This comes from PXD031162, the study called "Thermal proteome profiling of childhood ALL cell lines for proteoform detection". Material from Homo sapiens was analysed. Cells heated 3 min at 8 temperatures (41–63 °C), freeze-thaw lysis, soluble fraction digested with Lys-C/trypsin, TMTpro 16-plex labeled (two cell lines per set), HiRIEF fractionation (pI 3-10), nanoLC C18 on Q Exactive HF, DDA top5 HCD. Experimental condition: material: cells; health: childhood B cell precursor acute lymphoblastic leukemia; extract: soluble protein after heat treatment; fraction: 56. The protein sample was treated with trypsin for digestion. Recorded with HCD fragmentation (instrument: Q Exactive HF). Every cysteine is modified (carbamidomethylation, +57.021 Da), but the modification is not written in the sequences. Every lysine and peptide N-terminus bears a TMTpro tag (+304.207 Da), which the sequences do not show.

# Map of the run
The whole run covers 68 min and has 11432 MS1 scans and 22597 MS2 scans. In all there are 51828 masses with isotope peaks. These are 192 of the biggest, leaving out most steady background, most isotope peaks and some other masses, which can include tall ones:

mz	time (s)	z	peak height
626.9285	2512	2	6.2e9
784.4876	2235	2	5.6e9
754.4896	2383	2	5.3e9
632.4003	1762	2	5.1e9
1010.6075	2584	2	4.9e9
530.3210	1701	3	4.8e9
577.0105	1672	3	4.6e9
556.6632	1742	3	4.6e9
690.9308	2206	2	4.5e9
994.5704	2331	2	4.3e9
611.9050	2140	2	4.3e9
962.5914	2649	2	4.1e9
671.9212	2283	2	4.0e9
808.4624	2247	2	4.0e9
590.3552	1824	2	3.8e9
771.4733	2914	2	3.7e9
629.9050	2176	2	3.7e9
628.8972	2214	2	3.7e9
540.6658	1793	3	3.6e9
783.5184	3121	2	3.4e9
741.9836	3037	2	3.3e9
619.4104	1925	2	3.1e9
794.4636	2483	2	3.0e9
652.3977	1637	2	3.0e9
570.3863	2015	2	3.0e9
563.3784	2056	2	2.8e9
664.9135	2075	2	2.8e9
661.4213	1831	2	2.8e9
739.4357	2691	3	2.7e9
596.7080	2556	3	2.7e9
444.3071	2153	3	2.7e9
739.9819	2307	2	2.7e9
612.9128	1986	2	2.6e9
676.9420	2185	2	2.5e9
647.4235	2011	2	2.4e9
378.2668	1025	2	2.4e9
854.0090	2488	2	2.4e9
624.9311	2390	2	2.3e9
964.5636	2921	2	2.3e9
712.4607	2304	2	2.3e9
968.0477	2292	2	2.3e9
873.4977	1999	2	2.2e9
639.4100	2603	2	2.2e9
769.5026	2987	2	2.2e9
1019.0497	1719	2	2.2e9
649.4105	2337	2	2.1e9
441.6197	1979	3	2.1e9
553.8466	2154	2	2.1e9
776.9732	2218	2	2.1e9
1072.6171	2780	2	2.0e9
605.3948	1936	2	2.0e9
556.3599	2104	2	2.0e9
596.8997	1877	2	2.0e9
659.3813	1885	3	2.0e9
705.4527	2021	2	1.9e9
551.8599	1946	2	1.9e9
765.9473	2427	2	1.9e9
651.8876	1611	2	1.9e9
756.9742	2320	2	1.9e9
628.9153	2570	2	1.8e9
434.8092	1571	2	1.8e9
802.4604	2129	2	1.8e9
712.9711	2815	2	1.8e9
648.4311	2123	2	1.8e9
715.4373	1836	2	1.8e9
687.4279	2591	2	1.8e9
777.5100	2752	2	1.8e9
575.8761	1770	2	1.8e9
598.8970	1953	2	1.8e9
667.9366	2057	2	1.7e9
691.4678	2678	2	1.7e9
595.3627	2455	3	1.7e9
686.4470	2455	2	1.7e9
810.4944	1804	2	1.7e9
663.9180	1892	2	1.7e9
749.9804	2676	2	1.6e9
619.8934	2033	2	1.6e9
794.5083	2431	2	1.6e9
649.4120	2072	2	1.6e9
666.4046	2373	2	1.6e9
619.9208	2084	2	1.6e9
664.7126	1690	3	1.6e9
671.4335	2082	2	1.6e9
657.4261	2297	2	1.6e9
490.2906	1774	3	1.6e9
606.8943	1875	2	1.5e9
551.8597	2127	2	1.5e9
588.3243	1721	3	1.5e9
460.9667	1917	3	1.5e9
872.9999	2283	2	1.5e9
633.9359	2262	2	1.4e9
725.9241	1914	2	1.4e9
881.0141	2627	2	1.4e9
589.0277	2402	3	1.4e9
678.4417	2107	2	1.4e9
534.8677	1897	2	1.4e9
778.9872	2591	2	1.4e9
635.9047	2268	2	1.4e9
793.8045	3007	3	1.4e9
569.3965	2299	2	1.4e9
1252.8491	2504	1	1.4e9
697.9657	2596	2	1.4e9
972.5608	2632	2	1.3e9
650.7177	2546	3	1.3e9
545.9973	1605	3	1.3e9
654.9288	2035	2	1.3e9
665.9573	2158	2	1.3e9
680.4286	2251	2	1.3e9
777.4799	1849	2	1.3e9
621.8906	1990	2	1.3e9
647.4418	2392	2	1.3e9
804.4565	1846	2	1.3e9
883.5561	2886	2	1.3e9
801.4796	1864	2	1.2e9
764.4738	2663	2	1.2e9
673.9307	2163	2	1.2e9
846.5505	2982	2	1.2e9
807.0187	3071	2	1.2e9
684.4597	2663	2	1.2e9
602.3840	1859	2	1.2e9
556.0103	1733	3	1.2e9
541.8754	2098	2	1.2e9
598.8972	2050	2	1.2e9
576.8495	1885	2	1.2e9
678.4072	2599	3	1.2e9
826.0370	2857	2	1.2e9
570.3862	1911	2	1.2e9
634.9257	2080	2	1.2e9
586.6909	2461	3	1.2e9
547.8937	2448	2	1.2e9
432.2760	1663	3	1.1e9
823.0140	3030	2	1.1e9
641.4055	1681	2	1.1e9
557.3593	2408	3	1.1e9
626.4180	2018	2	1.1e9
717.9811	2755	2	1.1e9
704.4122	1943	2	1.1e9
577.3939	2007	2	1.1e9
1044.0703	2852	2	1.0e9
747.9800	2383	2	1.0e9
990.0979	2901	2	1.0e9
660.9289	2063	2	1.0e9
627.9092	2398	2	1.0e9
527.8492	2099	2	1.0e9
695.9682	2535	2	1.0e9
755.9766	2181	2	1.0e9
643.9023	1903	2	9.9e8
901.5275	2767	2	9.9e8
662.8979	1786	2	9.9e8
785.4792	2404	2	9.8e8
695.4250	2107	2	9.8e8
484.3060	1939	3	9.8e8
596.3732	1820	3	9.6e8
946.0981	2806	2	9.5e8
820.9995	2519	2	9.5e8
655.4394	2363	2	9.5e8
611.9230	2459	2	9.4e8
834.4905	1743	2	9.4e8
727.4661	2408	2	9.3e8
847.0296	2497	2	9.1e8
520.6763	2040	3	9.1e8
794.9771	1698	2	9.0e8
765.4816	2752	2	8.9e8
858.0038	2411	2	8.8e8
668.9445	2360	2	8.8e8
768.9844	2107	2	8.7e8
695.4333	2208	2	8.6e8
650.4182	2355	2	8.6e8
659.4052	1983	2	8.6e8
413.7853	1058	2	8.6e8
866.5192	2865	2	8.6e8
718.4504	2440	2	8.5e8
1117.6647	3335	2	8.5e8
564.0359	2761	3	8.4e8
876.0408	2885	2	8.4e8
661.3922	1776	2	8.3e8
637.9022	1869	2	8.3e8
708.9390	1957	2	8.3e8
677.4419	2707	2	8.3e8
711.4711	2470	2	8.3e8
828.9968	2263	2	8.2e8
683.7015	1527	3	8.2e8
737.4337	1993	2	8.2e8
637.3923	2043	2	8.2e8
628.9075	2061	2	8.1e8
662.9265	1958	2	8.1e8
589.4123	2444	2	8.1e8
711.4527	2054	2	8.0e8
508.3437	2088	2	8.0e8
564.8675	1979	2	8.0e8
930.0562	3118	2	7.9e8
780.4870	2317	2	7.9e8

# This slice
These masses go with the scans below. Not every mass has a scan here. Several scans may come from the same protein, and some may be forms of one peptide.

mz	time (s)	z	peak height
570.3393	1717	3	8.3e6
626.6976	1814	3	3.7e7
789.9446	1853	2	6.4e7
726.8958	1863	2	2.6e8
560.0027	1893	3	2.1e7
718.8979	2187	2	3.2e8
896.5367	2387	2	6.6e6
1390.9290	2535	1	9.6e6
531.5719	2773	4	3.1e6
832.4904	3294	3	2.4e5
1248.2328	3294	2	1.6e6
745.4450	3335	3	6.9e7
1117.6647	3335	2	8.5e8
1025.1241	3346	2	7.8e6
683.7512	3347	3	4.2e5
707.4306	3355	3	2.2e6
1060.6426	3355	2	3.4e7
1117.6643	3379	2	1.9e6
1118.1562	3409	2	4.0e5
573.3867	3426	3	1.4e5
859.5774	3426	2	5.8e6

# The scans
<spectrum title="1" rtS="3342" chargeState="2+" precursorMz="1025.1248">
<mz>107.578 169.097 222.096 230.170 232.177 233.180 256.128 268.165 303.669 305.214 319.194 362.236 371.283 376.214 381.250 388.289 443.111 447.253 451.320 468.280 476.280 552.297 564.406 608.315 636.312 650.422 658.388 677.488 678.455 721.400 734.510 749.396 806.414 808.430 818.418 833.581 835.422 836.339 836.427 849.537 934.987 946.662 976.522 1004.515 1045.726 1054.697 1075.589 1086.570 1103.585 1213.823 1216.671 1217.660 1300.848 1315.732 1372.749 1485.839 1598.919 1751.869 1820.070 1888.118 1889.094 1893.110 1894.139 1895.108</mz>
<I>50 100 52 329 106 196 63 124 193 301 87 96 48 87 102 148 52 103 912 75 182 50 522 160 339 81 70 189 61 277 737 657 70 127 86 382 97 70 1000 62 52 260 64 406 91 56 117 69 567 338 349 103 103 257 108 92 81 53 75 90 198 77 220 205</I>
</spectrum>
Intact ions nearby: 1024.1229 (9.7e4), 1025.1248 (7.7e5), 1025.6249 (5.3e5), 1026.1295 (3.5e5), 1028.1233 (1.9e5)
Candidate peptides:
- GNCLSPAVIVGLLK (secure, 99%)
Protein: D-3-phosphoglycerate dehydrogenase (PHGDH, O43175)
Explained peaks: y1 at 451.320; y2 at 564.406; y3 at 677.488; y4 at 734.510; y5 at 833.581; y6 at 946.662; y7 at 1045.726; y9 at 1213.823; y10 at 1300.848; b1 at 362.236; b2 at 476.280; b3 at 636.312; b4 at 749.396; b5 at 836.427; b7 at 1004.515; b8 at 1103.585; b9 at 1216.671; b10 at 1315.732; b11 at 1372.749; b12 at 1485.839; b13 at 1598.919; b5-H2O at 818.418; b8-NH3 at 1086.570; a3 at 608.315; a4 at 721.400; a5 at 808.430; a7 at 976.522; a8 at 1075.589; internal-PA at 169.097; internal-SPA at 256.128; internal-PAV at 268.165; internal-PAVI at 381.250; whole tag at 305.214

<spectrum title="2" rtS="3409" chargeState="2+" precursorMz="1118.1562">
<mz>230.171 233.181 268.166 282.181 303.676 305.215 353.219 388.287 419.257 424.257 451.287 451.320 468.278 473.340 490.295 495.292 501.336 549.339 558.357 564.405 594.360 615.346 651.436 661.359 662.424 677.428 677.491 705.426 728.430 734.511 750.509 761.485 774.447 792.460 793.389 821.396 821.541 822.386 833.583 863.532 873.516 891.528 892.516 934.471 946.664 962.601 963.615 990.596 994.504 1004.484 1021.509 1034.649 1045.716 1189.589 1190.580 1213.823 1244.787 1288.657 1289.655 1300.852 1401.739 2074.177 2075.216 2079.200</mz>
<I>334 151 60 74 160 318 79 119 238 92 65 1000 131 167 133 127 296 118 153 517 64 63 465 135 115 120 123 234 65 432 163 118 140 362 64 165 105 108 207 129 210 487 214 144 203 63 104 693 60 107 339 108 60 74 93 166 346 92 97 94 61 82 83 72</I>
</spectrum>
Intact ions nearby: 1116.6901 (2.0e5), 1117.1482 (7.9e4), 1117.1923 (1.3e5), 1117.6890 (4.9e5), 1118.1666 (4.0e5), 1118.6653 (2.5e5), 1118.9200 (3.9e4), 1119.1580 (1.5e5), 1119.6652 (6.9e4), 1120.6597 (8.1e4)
Candidate peptides:
- NAGNCLSPAVIVGLLK selected as M+1 (probable, 90%)
Protein: D-3-phosphoglycerate dehydrogenase (PHGDH, O43175)
Explained peaks: y1 at 451.320; y2 at 564.405; y3 at 677.491; y4 at 734.511; y5 at 833.583; y6 at 946.664; y9 at 1213.823; y10 at 1300.852; b1 at 419.257; b2 at 490.295; b4 at 661.359; b5 at 821.396; b6 at 934.471; b7 at 1021.509; b9 at 1189.589; b10 at 1288.657; b11 at 1401.739; b7-NH3 at 1004.484; internal-PAV at 268.166; whole tag at 305.215; b10 13C at 1289.655

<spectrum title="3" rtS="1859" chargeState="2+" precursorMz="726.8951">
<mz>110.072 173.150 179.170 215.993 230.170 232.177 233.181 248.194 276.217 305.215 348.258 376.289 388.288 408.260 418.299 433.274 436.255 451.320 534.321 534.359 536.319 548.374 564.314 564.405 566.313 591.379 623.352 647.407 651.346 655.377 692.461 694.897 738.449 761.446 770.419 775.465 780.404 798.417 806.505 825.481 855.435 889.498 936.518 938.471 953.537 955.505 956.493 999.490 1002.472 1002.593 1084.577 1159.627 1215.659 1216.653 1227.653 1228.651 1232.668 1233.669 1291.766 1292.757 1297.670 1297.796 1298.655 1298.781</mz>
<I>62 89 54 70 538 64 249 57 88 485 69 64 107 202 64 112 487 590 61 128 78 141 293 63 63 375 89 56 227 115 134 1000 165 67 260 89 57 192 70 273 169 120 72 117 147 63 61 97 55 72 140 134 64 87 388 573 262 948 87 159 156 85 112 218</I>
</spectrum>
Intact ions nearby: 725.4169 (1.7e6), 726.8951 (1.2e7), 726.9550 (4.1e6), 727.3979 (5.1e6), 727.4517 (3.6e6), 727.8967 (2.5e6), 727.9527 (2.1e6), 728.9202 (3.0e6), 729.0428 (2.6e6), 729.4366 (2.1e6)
Candidate peptides:
- MQSFGM(+15.99)K (secure, 99%)
Protein: D-3-phosphoglycerate dehydrogenase (PHGDH, O43175)
Explained peaks: y1 at 451.320; y3 at 655.377; b1 at 436.255; b2 at 564.314; b3 at 651.346; b4 at 798.417; b5 at 855.435; b6 at 1002.472; y2-CH4SO at 534.359; y3-CH4SO at 591.379; y4-CH4SO at 738.449; y5-CH4SO at 825.481; y6-CH4SO at 953.537; b4-H2O at 780.404; b6-CH4SO at 938.471; a1 at 408.260; a2 at 536.319; a3 at 623.352; a4 at 770.419; parent-CH4SO²⁺ at 694.897; whole tag at 305.215

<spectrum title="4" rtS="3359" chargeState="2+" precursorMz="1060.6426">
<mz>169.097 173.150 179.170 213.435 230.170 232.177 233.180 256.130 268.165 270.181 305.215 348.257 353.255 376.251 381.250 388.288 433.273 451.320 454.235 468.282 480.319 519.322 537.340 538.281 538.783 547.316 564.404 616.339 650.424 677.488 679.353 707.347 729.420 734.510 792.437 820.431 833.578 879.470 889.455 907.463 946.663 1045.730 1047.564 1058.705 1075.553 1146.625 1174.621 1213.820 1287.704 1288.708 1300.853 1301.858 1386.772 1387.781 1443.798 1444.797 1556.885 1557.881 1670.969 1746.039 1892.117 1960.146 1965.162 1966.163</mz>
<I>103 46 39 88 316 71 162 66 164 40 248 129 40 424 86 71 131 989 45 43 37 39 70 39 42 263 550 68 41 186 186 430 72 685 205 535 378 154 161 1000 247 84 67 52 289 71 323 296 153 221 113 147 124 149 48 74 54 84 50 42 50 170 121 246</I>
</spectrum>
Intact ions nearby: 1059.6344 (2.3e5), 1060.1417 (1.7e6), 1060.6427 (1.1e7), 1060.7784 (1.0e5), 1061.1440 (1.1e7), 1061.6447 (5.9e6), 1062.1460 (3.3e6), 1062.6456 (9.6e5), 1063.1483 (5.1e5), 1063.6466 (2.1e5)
Compared with scan 1, the neutral mass is about 71.04 Da heavier. Shared peaks include scan 1's y2, y3, y4, y5, y6, y7, y9 and y10. Shifted by that mass: scan 1's b1 to 433.273 (b2 here), b2 to 547.316 (b3 here), b3 to 707.347 (b4 here), b4 to 820.431 (b5 here), b5 to 907.463 (b6 here).
Candidate peptides:
- AGNCLSPAVIVGLLK (secure, 99%)
Protein: D-3-phosphoglycerate dehydrogenase (PHGDH, O43175)
Explained peaks: y1 at 451.320; y2 at 564.404; y3 at 677.488; y4 at 734.510; y5 at 833.578; y6 at 946.663; y7 at 1045.730; y9 at 1213.820; y10 at 1300.853; b1 at 376.251; b2 at 433.273; b3 at 547.316; b4 at 707.347; b5 at 820.431; b6 at 907.463; b8 at 1075.553; b9 at 1174.621; b10 at 1287.704; b11 at 1386.772; b12 at 1443.798; b13 at 1556.885; b6-H2O at 889.455; a1 at 348.257; a3 at 519.322; a4 at 679.353; a5 at 792.437; a6 at 879.470; a8 at 1047.564; a9 at 1146.625; internal-PA at 169.097; internal-SPA at 256.130; internal-PAV at 268.165; internal-IVG at 270.181; internal-PAVI at 381.250; internal-PAVIV at 480.319; internal-PAVIVG at 537.340; whole tag at 305.215; b10 13C at 1288.708; y10 13C at 1301.858; b11 13C at 1387.781; b12 13C at 1444.797; b13 13C at 1557.881

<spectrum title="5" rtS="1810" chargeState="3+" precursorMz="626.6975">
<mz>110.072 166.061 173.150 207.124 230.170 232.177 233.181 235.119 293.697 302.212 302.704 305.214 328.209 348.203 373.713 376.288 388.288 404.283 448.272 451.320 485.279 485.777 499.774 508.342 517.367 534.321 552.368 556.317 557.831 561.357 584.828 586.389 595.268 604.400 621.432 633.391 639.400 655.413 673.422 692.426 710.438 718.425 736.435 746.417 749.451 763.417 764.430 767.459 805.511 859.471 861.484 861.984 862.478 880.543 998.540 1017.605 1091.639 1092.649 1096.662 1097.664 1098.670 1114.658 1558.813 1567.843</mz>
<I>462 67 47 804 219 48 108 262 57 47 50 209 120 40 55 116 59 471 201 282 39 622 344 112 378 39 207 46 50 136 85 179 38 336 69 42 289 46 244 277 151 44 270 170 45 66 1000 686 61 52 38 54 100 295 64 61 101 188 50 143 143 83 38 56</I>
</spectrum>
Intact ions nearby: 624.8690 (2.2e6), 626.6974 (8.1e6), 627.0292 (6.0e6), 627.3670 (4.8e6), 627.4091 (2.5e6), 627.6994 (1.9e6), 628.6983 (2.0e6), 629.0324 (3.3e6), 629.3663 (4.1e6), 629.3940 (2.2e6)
Candidate peptides:
- VISCPHLGASTK (secure, 99%)
Protein: D-3-phosphoglycerate dehydrogenase (PHGDH, O43175)
Explained peaks: y1 at 451.320; y2 at 552.368; y3 at 639.400; y4 at 710.438; y5 at 767.459; y6 at 880.543; y7 at 1017.605; y8 at 1114.658; y8²⁺ at 557.831; b1 at 404.283; b2 at 517.367; b3 at 604.400; b4 at 764.430; b5 at 861.484; b6 at 998.540; b6²⁺ at 499.774; b7²⁺ at 556.317; b8²⁺ at 584.828; y4-H2O at 692.426; y5-H2O at 749.451; b3-H2O at 586.389; b4-H2O at 746.417; a1 at 376.288; a4 at 736.435; internal-PH-CO at 207.124; internal-PH at 235.119; internal-PHL at 348.203; immonium H at 110.072; whole tag at 305.214

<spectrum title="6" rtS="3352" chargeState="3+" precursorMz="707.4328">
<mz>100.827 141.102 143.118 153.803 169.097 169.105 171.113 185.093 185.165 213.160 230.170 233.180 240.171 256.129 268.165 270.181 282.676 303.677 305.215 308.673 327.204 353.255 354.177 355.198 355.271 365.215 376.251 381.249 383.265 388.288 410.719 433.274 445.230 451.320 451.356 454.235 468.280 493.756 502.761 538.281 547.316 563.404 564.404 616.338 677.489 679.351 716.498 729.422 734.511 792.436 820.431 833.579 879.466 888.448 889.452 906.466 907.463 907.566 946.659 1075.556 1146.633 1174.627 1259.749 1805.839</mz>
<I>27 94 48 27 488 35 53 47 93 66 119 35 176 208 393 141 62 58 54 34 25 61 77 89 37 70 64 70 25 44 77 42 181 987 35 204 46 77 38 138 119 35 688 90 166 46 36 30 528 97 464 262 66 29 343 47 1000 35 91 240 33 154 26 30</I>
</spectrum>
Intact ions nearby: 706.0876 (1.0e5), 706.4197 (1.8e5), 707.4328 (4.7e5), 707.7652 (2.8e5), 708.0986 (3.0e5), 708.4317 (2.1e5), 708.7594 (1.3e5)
Same neutral mass as scan 4, at another charge and at about the same time. Shared peaks include that scan's b8, b9, y1, y2, y3, y4, y5 and y6.
Candidate peptides:
- AGNCLSPAVIVGLLK (secure, 99%)
Protein: D-3-phosphoglycerate dehydrogenase (PHGDH, O43175)
Explained peaks: y1 at 451.320; y2 at 564.404; y3 at 677.489; y4 at 734.511; y5 at 833.579; y6 at 946.659; b1 at 376.251; b2 at 433.274; b3 at 547.316; b5 at 820.431; b6 at 907.463; b8 at 1075.556; b9 at 1174.627; y4-H2O at 716.498; b6-H2O at 889.452; a5 at 792.436; a6 at 879.466; a9 at 1146.633; internal-PA-CO at 141.102; internal-AV-CO at 143.118; internal-PA at 169.097; internal-AV at 171.113; internal-SP at 185.093; internal-VI-CO at 185.165; internal-VI at 213.160; internal-SPA at 256.129; internal-PAV at 268.165; internal-IVG at 270.181; internal-SPAV at 355.198; internal-PAVI at 381.249; internal-AVIV at 383.265; whole tag at 305.215

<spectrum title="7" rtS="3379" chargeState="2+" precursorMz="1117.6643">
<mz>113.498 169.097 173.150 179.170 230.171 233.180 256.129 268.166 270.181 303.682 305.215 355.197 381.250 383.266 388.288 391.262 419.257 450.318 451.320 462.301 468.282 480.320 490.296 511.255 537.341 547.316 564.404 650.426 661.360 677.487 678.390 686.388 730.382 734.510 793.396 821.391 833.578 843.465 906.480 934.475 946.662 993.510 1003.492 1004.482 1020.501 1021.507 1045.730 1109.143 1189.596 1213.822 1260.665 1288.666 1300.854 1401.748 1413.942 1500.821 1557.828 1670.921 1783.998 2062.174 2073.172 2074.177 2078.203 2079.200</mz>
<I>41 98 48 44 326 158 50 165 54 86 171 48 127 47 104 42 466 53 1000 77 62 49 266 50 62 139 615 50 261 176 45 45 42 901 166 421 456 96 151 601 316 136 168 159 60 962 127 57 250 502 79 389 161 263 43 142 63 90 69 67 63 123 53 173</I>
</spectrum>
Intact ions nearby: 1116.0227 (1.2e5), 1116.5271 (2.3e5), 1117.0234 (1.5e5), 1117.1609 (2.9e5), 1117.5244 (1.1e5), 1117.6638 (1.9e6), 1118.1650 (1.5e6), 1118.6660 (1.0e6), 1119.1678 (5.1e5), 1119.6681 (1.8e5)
Against scan 6, the neutral mass is about 114.04 Da heavier. The peaks in common include that scan's y1, y2, y3, y4, y5 and y6. Shifted by that mass: scan 6's b1 to 490.296 (b2 here), b2 to 547.316 (b3 here), b3 to 661.360 (b4 here), b5 to 934.475 (b6 here), b6 to 1021.507 (b7 here).
Candidate peptides:
- NAGNCLSPAVIVGLLK (secure, 99%)
Protein: D-3-phosphoglycerate dehydrogenase (PHGDH, O43175)
Explained peaks: y1 at 451.320; y2 at 564.404; y3 at 677.487; y4 at 734.510; y5 at 833.578; y6 at 946.662; y7 at 1045.730; y9 at 1213.822; y10 at 1300.854; y11 at 1413.942; b1 at 419.257; b2 at 490.296; b3 at 547.316; b4 at 661.360; b5 at 821.391; b6 at 934.475; b7 at 1021.507; b9 at 1189.596; b10 at 1288.666; b11 at 1401.748; b12 at 1500.821; b13 at 1557.828; b14 at 1670.921; b15 at 1783.998; b7-H2O at 1003.492; b7-NH3 at 1004.482; a1 at 391.262; a2 at 462.301; a5 at 793.396; a6 at 906.480; a7 at 993.510; a10 at 1260.665; parent-NH3²⁺ at 1109.143; internal-PA at 169.097; internal-SPA at 256.129; internal-PAV at 268.166; internal-IVG at 270.181; internal-SPAV at 355.197; internal-PAVI at 381.250; internal-AVIV at 383.266; internal-PAVIV at 480.320; internal-PAVIVG at 537.341; whole tag at 305.215

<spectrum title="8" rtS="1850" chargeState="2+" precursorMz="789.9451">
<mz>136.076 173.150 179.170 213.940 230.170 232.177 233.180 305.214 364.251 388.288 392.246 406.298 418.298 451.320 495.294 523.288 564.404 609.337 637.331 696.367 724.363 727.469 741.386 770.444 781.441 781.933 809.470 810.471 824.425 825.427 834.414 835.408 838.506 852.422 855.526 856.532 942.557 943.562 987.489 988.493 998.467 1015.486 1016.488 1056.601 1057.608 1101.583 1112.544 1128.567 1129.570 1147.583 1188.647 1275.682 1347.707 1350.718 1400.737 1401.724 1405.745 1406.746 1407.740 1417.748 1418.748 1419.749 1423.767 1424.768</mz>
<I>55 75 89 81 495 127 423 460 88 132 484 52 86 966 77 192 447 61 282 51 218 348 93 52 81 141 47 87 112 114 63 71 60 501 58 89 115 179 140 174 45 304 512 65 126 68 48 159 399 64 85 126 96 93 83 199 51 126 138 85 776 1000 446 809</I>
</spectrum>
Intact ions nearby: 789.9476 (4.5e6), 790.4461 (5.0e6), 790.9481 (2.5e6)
Candidate peptides:
- SMNSQYLK (secure, 99%)
Protein: Lysosomal protective protein (CTSA, P10619)
Explained peaks: y1 at 451.320; y2 at 564.404; y3 at 727.469; y4 at 855.526; y5 at 942.557; y6 at 1056.601; b1 at 392.246; b2 at 523.288; b3 at 637.331; b4 at 724.363; b5 at 852.422; b6 at 1015.486; b7 at 1128.567; y4-NH3 at 838.506; b5-H2O at 834.414; b6-NH3 at 998.467; a1 at 364.251; a2 at 495.294; a3 at 609.337; a4 at 696.367; a5 at 824.425; a6 at 987.489; immonium Y at 136.076; whole tag at 305.214; a5 13C at 825.427; a6 13C at 988.493

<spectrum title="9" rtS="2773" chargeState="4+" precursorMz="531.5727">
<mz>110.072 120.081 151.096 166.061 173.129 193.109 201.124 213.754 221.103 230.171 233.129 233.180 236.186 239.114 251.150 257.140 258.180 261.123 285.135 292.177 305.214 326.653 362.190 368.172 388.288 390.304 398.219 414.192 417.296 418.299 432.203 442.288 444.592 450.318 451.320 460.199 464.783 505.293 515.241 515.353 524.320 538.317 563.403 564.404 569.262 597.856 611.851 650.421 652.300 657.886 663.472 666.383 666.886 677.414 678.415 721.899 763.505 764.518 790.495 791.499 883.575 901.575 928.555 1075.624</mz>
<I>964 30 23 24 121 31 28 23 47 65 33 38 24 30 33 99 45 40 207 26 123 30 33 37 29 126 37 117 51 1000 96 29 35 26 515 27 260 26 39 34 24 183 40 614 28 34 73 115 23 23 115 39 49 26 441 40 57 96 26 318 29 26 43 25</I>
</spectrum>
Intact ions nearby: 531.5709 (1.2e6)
Candidate peptides:
- LPYIHFFHTVLK (secure, 99%)
Protein: Protein DENND6A (DENND6A, Q8IWF6)
Explained peaks: y1 at 451.320; y2 at 564.404; y3 at 663.472; y4 at 764.518; y5 at 901.575; y8²⁺ at 666.886; b1 at 418.299; b2 at 515.353; b3 at 678.415; b4 at 791.499; b5 at 928.555; b5²⁺ at 464.783; b6 at 1075.624; b6²⁺ at 538.317; b7²⁺ at 611.851; y5-H2O at 883.575; y5-H2O²⁺ at 442.288; y8-H2O²⁺ at 657.886; b9-H2O²⁺ at 721.899; a1 at 390.304; a3 at 650.421; a4 at 763.505; internal-TV-CO at 173.129; internal-TV at 201.124; internal-HT-H2O at 221.103; internal-PY-CO at 233.129; internal-HT at 239.114; internal-IH at 251.150; internal-HF-CO at 257.140; internal-PY at 261.123; internal-HF at 285.135; internal-IHF at 398.219; internal-HFF at 432.203; internal-HFFH at 569.262; immonium H at 110.072; immonium F at 120.081; whole tag at 305.214

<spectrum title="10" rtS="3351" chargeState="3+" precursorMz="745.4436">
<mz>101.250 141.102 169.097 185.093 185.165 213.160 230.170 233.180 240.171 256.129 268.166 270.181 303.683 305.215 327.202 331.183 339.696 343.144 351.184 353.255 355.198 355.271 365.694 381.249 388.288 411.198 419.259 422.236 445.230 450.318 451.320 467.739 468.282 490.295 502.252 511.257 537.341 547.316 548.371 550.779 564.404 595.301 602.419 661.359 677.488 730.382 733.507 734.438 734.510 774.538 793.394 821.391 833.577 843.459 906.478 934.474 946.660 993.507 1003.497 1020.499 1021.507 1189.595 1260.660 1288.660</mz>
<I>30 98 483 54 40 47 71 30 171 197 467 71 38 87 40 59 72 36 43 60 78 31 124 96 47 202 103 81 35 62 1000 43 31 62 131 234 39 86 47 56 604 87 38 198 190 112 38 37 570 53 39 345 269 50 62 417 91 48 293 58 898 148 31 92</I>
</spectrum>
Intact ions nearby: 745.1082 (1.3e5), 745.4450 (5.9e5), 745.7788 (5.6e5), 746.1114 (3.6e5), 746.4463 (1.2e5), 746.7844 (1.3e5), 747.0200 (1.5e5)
Same neutral mass as scan 7, in a different charge state and at about the same time. Recurring here: scan 7's b9, b10, y1, y2, y3, y4, y5 and y6.
Candidate peptides:
- NAGNCLSPAVIVGLLK (secure, 99%)
Protein: D-3-phosphoglycerate dehydrogenase (PHGDH, O43175)
Explained peaks: y1 at 451.320; y2 at 564.404; y3 at 677.488; y4 at 734.510; y5 at 833.577; y6 at 946.660; b1 at 419.259; b2 at 490.295; b3 at 547.316; b4 at 661.359; b5 at 821.391; b6 at 934.474; b7 at 1021.507; b9 at 1189.595; b10 at 1288.660; b7-H2O at 1003.497; a5 at 793.394; a6 at 906.478; a7 at 993.507; internal-PA-CO at 141.102; internal-PA at 169.097; internal-SP at 185.093; internal-VI-CO at 185.165; internal-VI at 213.160; internal-SPA at 256.129; internal-PAV at 268.166; internal-IVG at 270.181; internal-SPAV at 355.198; internal-PAVI at 381.249; internal-PAVIVG at 537.341; whole tag at 305.215

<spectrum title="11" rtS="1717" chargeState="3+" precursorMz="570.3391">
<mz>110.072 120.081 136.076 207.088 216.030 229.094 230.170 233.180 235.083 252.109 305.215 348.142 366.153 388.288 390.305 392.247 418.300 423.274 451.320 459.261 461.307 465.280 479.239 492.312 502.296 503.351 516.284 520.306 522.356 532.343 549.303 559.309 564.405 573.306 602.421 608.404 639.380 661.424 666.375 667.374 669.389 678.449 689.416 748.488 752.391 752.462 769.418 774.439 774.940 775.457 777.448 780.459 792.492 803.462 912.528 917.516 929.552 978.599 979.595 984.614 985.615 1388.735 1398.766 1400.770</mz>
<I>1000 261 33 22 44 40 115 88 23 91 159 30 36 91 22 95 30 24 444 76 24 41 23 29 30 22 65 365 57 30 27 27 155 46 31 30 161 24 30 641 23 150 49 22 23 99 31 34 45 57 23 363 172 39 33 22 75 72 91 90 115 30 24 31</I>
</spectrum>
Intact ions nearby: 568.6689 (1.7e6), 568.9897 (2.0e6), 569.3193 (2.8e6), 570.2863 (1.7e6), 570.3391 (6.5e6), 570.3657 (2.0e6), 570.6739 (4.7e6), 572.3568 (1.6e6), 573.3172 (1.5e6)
Candidate peptides:
- SQFIHNNLK (secure, 99%)
Protein: SH3 and PX domain-containing protein 2A (SH3PXD2A, Q5TCZ1)
Explained peaks: y1 at 451.320; y2 at 564.405; y3 at 678.449; y4 at 792.492; y5 at 929.552; y5²⁺ at 465.280; b1 at 392.247; b2 at 520.306; b3 at 667.374; b4 at 780.459; b5 at 917.516; b5²⁺ at 459.261; b6²⁺ at 516.284; b7²⁺ at 573.306; y3-NH3 at 661.424; y4-NH3 at 775.457; y5-NH3 at 912.528; b2-H2O at 502.296; a2 at 492.312; a3 at 639.380; a4 at 752.462; internal-NN at 229.094; internal-HN at 252.109; internal-HNN at 366.153; internal-IHNN at 479.239; immonium H at 110.072; immonium F at 120.081; whole tag at 305.215

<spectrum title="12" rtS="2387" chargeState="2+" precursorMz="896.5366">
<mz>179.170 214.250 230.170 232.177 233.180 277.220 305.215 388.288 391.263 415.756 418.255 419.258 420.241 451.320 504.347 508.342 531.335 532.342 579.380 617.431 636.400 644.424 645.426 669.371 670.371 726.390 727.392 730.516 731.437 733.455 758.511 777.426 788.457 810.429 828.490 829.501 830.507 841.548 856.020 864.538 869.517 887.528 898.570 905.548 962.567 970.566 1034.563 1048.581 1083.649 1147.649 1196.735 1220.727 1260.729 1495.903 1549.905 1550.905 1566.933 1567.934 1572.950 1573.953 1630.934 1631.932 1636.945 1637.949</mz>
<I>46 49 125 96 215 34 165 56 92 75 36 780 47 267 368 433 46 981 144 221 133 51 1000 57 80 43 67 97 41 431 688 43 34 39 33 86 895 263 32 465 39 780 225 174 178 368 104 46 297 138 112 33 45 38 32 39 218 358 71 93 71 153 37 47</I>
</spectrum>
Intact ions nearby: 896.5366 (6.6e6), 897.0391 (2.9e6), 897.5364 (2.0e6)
Candidate peptides:
- NIILM(+15.99)GPPGAGK (secure, 99%)
Protein: Threonine synthase-like 1 (THNSL1, Q8IYQ7)
Explained peaks: y1 at 451.320; y2 at 508.342; y3 at 579.380; y4 at 636.400; y5 at 733.455; y6 at 830.507; y6²⁺ at 415.756; y7 at 887.528; y8 at 1034.563; y9 at 1147.649; y10 at 1260.729; b1 at 419.258; b2 at 532.342; b3 at 645.426; b4 at 758.511; b5 at 905.548; b6 at 962.567; y8-CH4SO at 970.566; y9-CH4SO at 1083.649; y10-CH4SO at 1196.735; b5-CH4SO at 841.548; b6-CH4SO at 898.570; b10-CH4SO at 1220.727; a1 at 391.263; a2 at 504.347; a3 at 617.431; a4 at 730.516; parent-CH4SO²⁺ at 864.538; whole tag at 305.215

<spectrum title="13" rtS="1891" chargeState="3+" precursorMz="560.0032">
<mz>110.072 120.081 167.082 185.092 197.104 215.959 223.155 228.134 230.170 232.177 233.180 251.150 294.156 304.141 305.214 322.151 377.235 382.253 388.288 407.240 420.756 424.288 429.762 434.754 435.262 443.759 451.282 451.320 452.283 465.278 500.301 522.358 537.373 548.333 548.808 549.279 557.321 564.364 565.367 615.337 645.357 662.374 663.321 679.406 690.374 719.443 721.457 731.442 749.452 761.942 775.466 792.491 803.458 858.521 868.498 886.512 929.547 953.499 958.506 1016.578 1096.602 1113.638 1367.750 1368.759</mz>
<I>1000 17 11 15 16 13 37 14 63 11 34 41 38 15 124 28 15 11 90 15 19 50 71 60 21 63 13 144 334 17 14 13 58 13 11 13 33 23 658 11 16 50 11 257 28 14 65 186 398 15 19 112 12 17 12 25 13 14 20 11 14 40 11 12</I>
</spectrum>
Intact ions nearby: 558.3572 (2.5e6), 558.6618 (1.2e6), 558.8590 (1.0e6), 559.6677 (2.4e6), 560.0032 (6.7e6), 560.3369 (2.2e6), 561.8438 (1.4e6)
Candidate peptides:
- FIPSHLNNK (secure, 99%)
Protein: DDB1- and CUL4-associated factor 6 (DCAF6, Q58WW2)
Explained peaks: y1 at 451.320; y3 at 679.406; y4 at 792.491; y5 at 929.547; y5²⁺ at 465.278; y6 at 1016.578; b1 at 452.283; b2 at 565.367; b4 at 749.452; b5 at 886.512; b5²⁺ at 443.759; b6²⁺ at 500.301; b7 at 1113.638; b7²⁺ at 557.321; y2-NH3 at 548.333; y3-NH3 at 662.374; y4-NH3 at 775.466; b4-H2O at 731.442; b5-H2O at 868.498; b5-H2O²⁺ at 434.754; b7-NH3 at 1096.602; b7-NH3²⁺ at 548.808; a1 at 424.288; a2 at 537.373; a4 at 721.457; a5 at 858.521; internal-PS-H2O at 167.082; internal-PS at 185.092; internal-HL-CO at 223.155; internal-LN at 228.134; internal-HL at 251.150; internal-PSH-H2O at 304.141; internal-PSH at 322.151; internal-PSHLN at 549.279; internal-PSHLNN at 663.321; immonium H at 110.072; immonium F at 120.081; whole tag at 305.214

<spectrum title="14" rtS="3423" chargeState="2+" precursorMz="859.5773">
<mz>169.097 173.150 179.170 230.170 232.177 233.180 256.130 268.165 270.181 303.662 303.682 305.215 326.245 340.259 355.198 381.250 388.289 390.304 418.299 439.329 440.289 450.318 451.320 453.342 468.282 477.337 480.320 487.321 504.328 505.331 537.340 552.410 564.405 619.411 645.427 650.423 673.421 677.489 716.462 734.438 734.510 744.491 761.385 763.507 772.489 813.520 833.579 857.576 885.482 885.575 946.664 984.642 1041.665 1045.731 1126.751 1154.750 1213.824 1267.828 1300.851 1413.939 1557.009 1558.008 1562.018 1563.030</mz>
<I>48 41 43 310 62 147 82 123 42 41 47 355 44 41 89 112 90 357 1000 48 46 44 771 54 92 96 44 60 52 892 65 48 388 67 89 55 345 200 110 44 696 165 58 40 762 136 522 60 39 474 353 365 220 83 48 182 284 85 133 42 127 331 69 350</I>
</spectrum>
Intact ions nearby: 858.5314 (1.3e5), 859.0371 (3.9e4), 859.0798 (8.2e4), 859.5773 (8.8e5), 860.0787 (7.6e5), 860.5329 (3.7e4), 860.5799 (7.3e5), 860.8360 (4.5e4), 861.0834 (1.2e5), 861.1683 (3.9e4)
Against scan 1, the neutral mass is about 331.09 Da lighter. Recurring here: that scan's y2, y3, y4, y5, y6, y7, y9 and y10. Shifted by that mass: scan 1's b4 to 418.299 (b1 here), b5 to 505.331 (b2 here), b7 to 673.421 (b4 here), b8 to 772.489 (b5 here), b9 to 885.575 (b6 here).
Candidate peptides:
- LSPAVIVGLLK (secure, 99%)
Protein: D-3-phosphoglycerate dehydrogenase (PHGDH, O43175)
Explained peaks: y1 at 451.320; y2 at 564.405; y3 at 677.489; y4 at 734.510; y5 at 833.579; y6 at 946.664; y7 at 1045.731; y9 at 1213.824; y10 at 1300.851; b1 at 418.299; b2 at 505.331; b4 at 673.421; b5 at 772.489; b6 at 885.575; b7 at 984.642; b8 at 1041.665; b9 at 1154.750; b10 at 1267.828; b2-H2O at 487.321; a1 at 390.304; a2 at 477.337; a4 at 645.427; a5 at 744.491; a6 at 857.576; a9 at 1126.751; internal-PA at 169.097; internal-SPA at 256.130; internal-PAV at 268.165; internal-IVG at 270.181; internal-SPAV at 355.198; internal-PAVI at 381.250; internal-PAVIV at 480.320; internal-PAVIVG at 537.340; whole tag at 305.215

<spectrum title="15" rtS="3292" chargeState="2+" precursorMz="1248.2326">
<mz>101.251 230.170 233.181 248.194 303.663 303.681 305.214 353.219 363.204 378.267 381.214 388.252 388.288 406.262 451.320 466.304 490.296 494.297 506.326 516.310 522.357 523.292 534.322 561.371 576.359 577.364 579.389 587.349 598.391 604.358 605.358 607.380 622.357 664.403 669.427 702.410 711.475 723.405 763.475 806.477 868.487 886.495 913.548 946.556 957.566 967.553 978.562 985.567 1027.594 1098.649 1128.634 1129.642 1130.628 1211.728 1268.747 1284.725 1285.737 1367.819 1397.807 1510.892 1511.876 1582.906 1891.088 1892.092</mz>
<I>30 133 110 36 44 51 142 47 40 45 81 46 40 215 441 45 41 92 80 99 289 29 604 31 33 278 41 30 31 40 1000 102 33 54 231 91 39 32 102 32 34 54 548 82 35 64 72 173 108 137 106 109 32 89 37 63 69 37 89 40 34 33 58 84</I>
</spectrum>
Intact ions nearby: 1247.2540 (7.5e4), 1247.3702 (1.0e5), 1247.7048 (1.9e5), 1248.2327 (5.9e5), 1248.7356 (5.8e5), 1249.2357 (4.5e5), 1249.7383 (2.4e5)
Candidate peptides:
- TQAPPSVILGVTNPFFAK (secure, 99%)
Protein: Protein DENND6A (DENND6A, Q8IWF6)
Explained peaks: y1 at 451.320; y2 at 522.357; y3 at 669.427; y5 at 913.548; y6 at 1027.594; y7 at 1128.634; y9 at 1284.725; y10 at 1397.807; y11 at 1510.892; y15 at 1891.088; b1 at 406.262; b2 at 534.322; b3 at 605.358; b4 at 702.410; b6 at 886.495; b7 at 985.567; b8 at 1098.649; b9 at 1211.728; b10 at 1268.747; b11 at 1367.819; b13 at 1582.906; b2-H2O at 516.310; b3-H2O at 587.349; b6-H2O at 868.487; b7-H2O at 967.553; a1 at 378.267; a2 at 506.326; a3 at 577.364; a7 at 957.566; internal-PPSV at 381.214; internal-PPSVI at 494.297; internal-PPSVIL at 607.380; whole tag at 305.214; y7 13C at 1129.642; y9 13C at 1285.737; y15 13C at 1892.092

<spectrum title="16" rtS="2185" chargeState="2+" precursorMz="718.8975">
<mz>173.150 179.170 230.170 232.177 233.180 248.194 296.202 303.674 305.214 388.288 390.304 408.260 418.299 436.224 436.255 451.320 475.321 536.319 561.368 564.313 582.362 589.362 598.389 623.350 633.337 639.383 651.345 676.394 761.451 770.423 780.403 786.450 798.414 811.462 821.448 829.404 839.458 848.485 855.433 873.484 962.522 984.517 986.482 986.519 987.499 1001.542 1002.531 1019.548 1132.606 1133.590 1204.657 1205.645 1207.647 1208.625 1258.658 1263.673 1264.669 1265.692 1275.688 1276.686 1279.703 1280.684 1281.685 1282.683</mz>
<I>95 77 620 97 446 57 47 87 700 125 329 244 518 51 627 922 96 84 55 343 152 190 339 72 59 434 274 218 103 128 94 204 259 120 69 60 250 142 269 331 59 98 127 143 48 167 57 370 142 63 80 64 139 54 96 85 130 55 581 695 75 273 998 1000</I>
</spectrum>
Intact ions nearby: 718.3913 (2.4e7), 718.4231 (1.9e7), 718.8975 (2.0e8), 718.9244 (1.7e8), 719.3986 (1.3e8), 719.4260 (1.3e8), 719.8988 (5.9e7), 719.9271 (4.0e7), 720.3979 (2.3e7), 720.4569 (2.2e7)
Compared with scan 3, this peptide measures about 16.00 Da lighter. Recurring here: that scan's b1, b2, b3, b4, b5 and y1. Shifted by that mass: scan 3's b6 to 986.482, y3 to 639.383.
Candidate peptides:
- MQSFGMK (secure, 99%)
Protein: D-3-phosphoglycerate dehydrogenase (PHGDH, O43175)
Explained peaks: y1 at 451.320; y2 at 582.362; y3 at 639.383; y4 at 786.450; y5 at 873.484; y6 at 1001.542; b1 at 436.255; b2 at 564.313; b3 at 651.345; b4 at 798.414; b5 at 855.433; b6 at 986.482; y6-NH3 at 984.517; b3-H2O at 633.337; b4-H2O at 780.403; a1 at 408.260; a2 at 536.319; a3 at 623.350; a4 at 770.423; whole tag at 305.214

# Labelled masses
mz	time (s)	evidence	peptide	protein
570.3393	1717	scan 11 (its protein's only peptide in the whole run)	SQFIHNNLK	SH3PXD2A (rests on one peptide)
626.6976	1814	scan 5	VISCPHLGASTK	PHGDH
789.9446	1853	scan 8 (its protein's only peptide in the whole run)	SMNSQYLK	CTSA (rests on one peptide)
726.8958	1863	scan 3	MQSFGM(+15.99)K	PHGDH
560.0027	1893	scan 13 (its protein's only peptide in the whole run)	FIPSHLNNK	DCAF6 (rests on one peptide)
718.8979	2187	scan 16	MQSFGMK	PHGDH
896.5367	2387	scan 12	NIILM(+15.99)GPPGAGK	THNSL1
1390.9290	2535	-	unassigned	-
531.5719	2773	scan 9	LPYIHFFHTVLK	DENND6A
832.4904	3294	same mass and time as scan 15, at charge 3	TQAPPSVILGVTNPFFAK	DENND6A
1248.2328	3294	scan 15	TQAPPSVILGVTNPFFAK	DENND6A
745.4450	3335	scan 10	NAGNCLSPAVIVGLLK	PHGDH
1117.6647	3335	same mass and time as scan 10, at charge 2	NAGNCLSPAVIVGLLK	PHGDH
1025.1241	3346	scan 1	GNCLSPAVIVGLLK	PHGDH
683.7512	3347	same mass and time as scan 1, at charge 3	GNCLSPAVIVGLLK	PHGDH
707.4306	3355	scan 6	AGNCLSPAVIVGLLK	PHGDH
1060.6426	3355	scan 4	AGNCLSPAVIVGLLK	PHGDH
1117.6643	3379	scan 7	NAGNCLSPAVIVGLLK	PHGDH
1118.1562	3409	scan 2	NAGNCLSPAVIVGLLK selected as M+1	PHGDH
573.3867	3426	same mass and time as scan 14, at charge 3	LSPAVIVGLLK	PHGDH
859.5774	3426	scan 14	LSPAVIVGLLK	PHGDH

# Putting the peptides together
- Scans 1, 2, 3, 4, 5, 6, 7, 10, 14 and 16: 6 peptides of D-3-phosphoglycerate dehydrogenase (PHGDH, O43175). These scans cover residues 164-170, 278-289 and 365-380 of its 533 residues.
- Scans 9 and 15: 2 peptides of Protein DENND6A (DENND6A, Q8IWF6). These scans cover residues 179-190 and 343-360 of its 608 residues.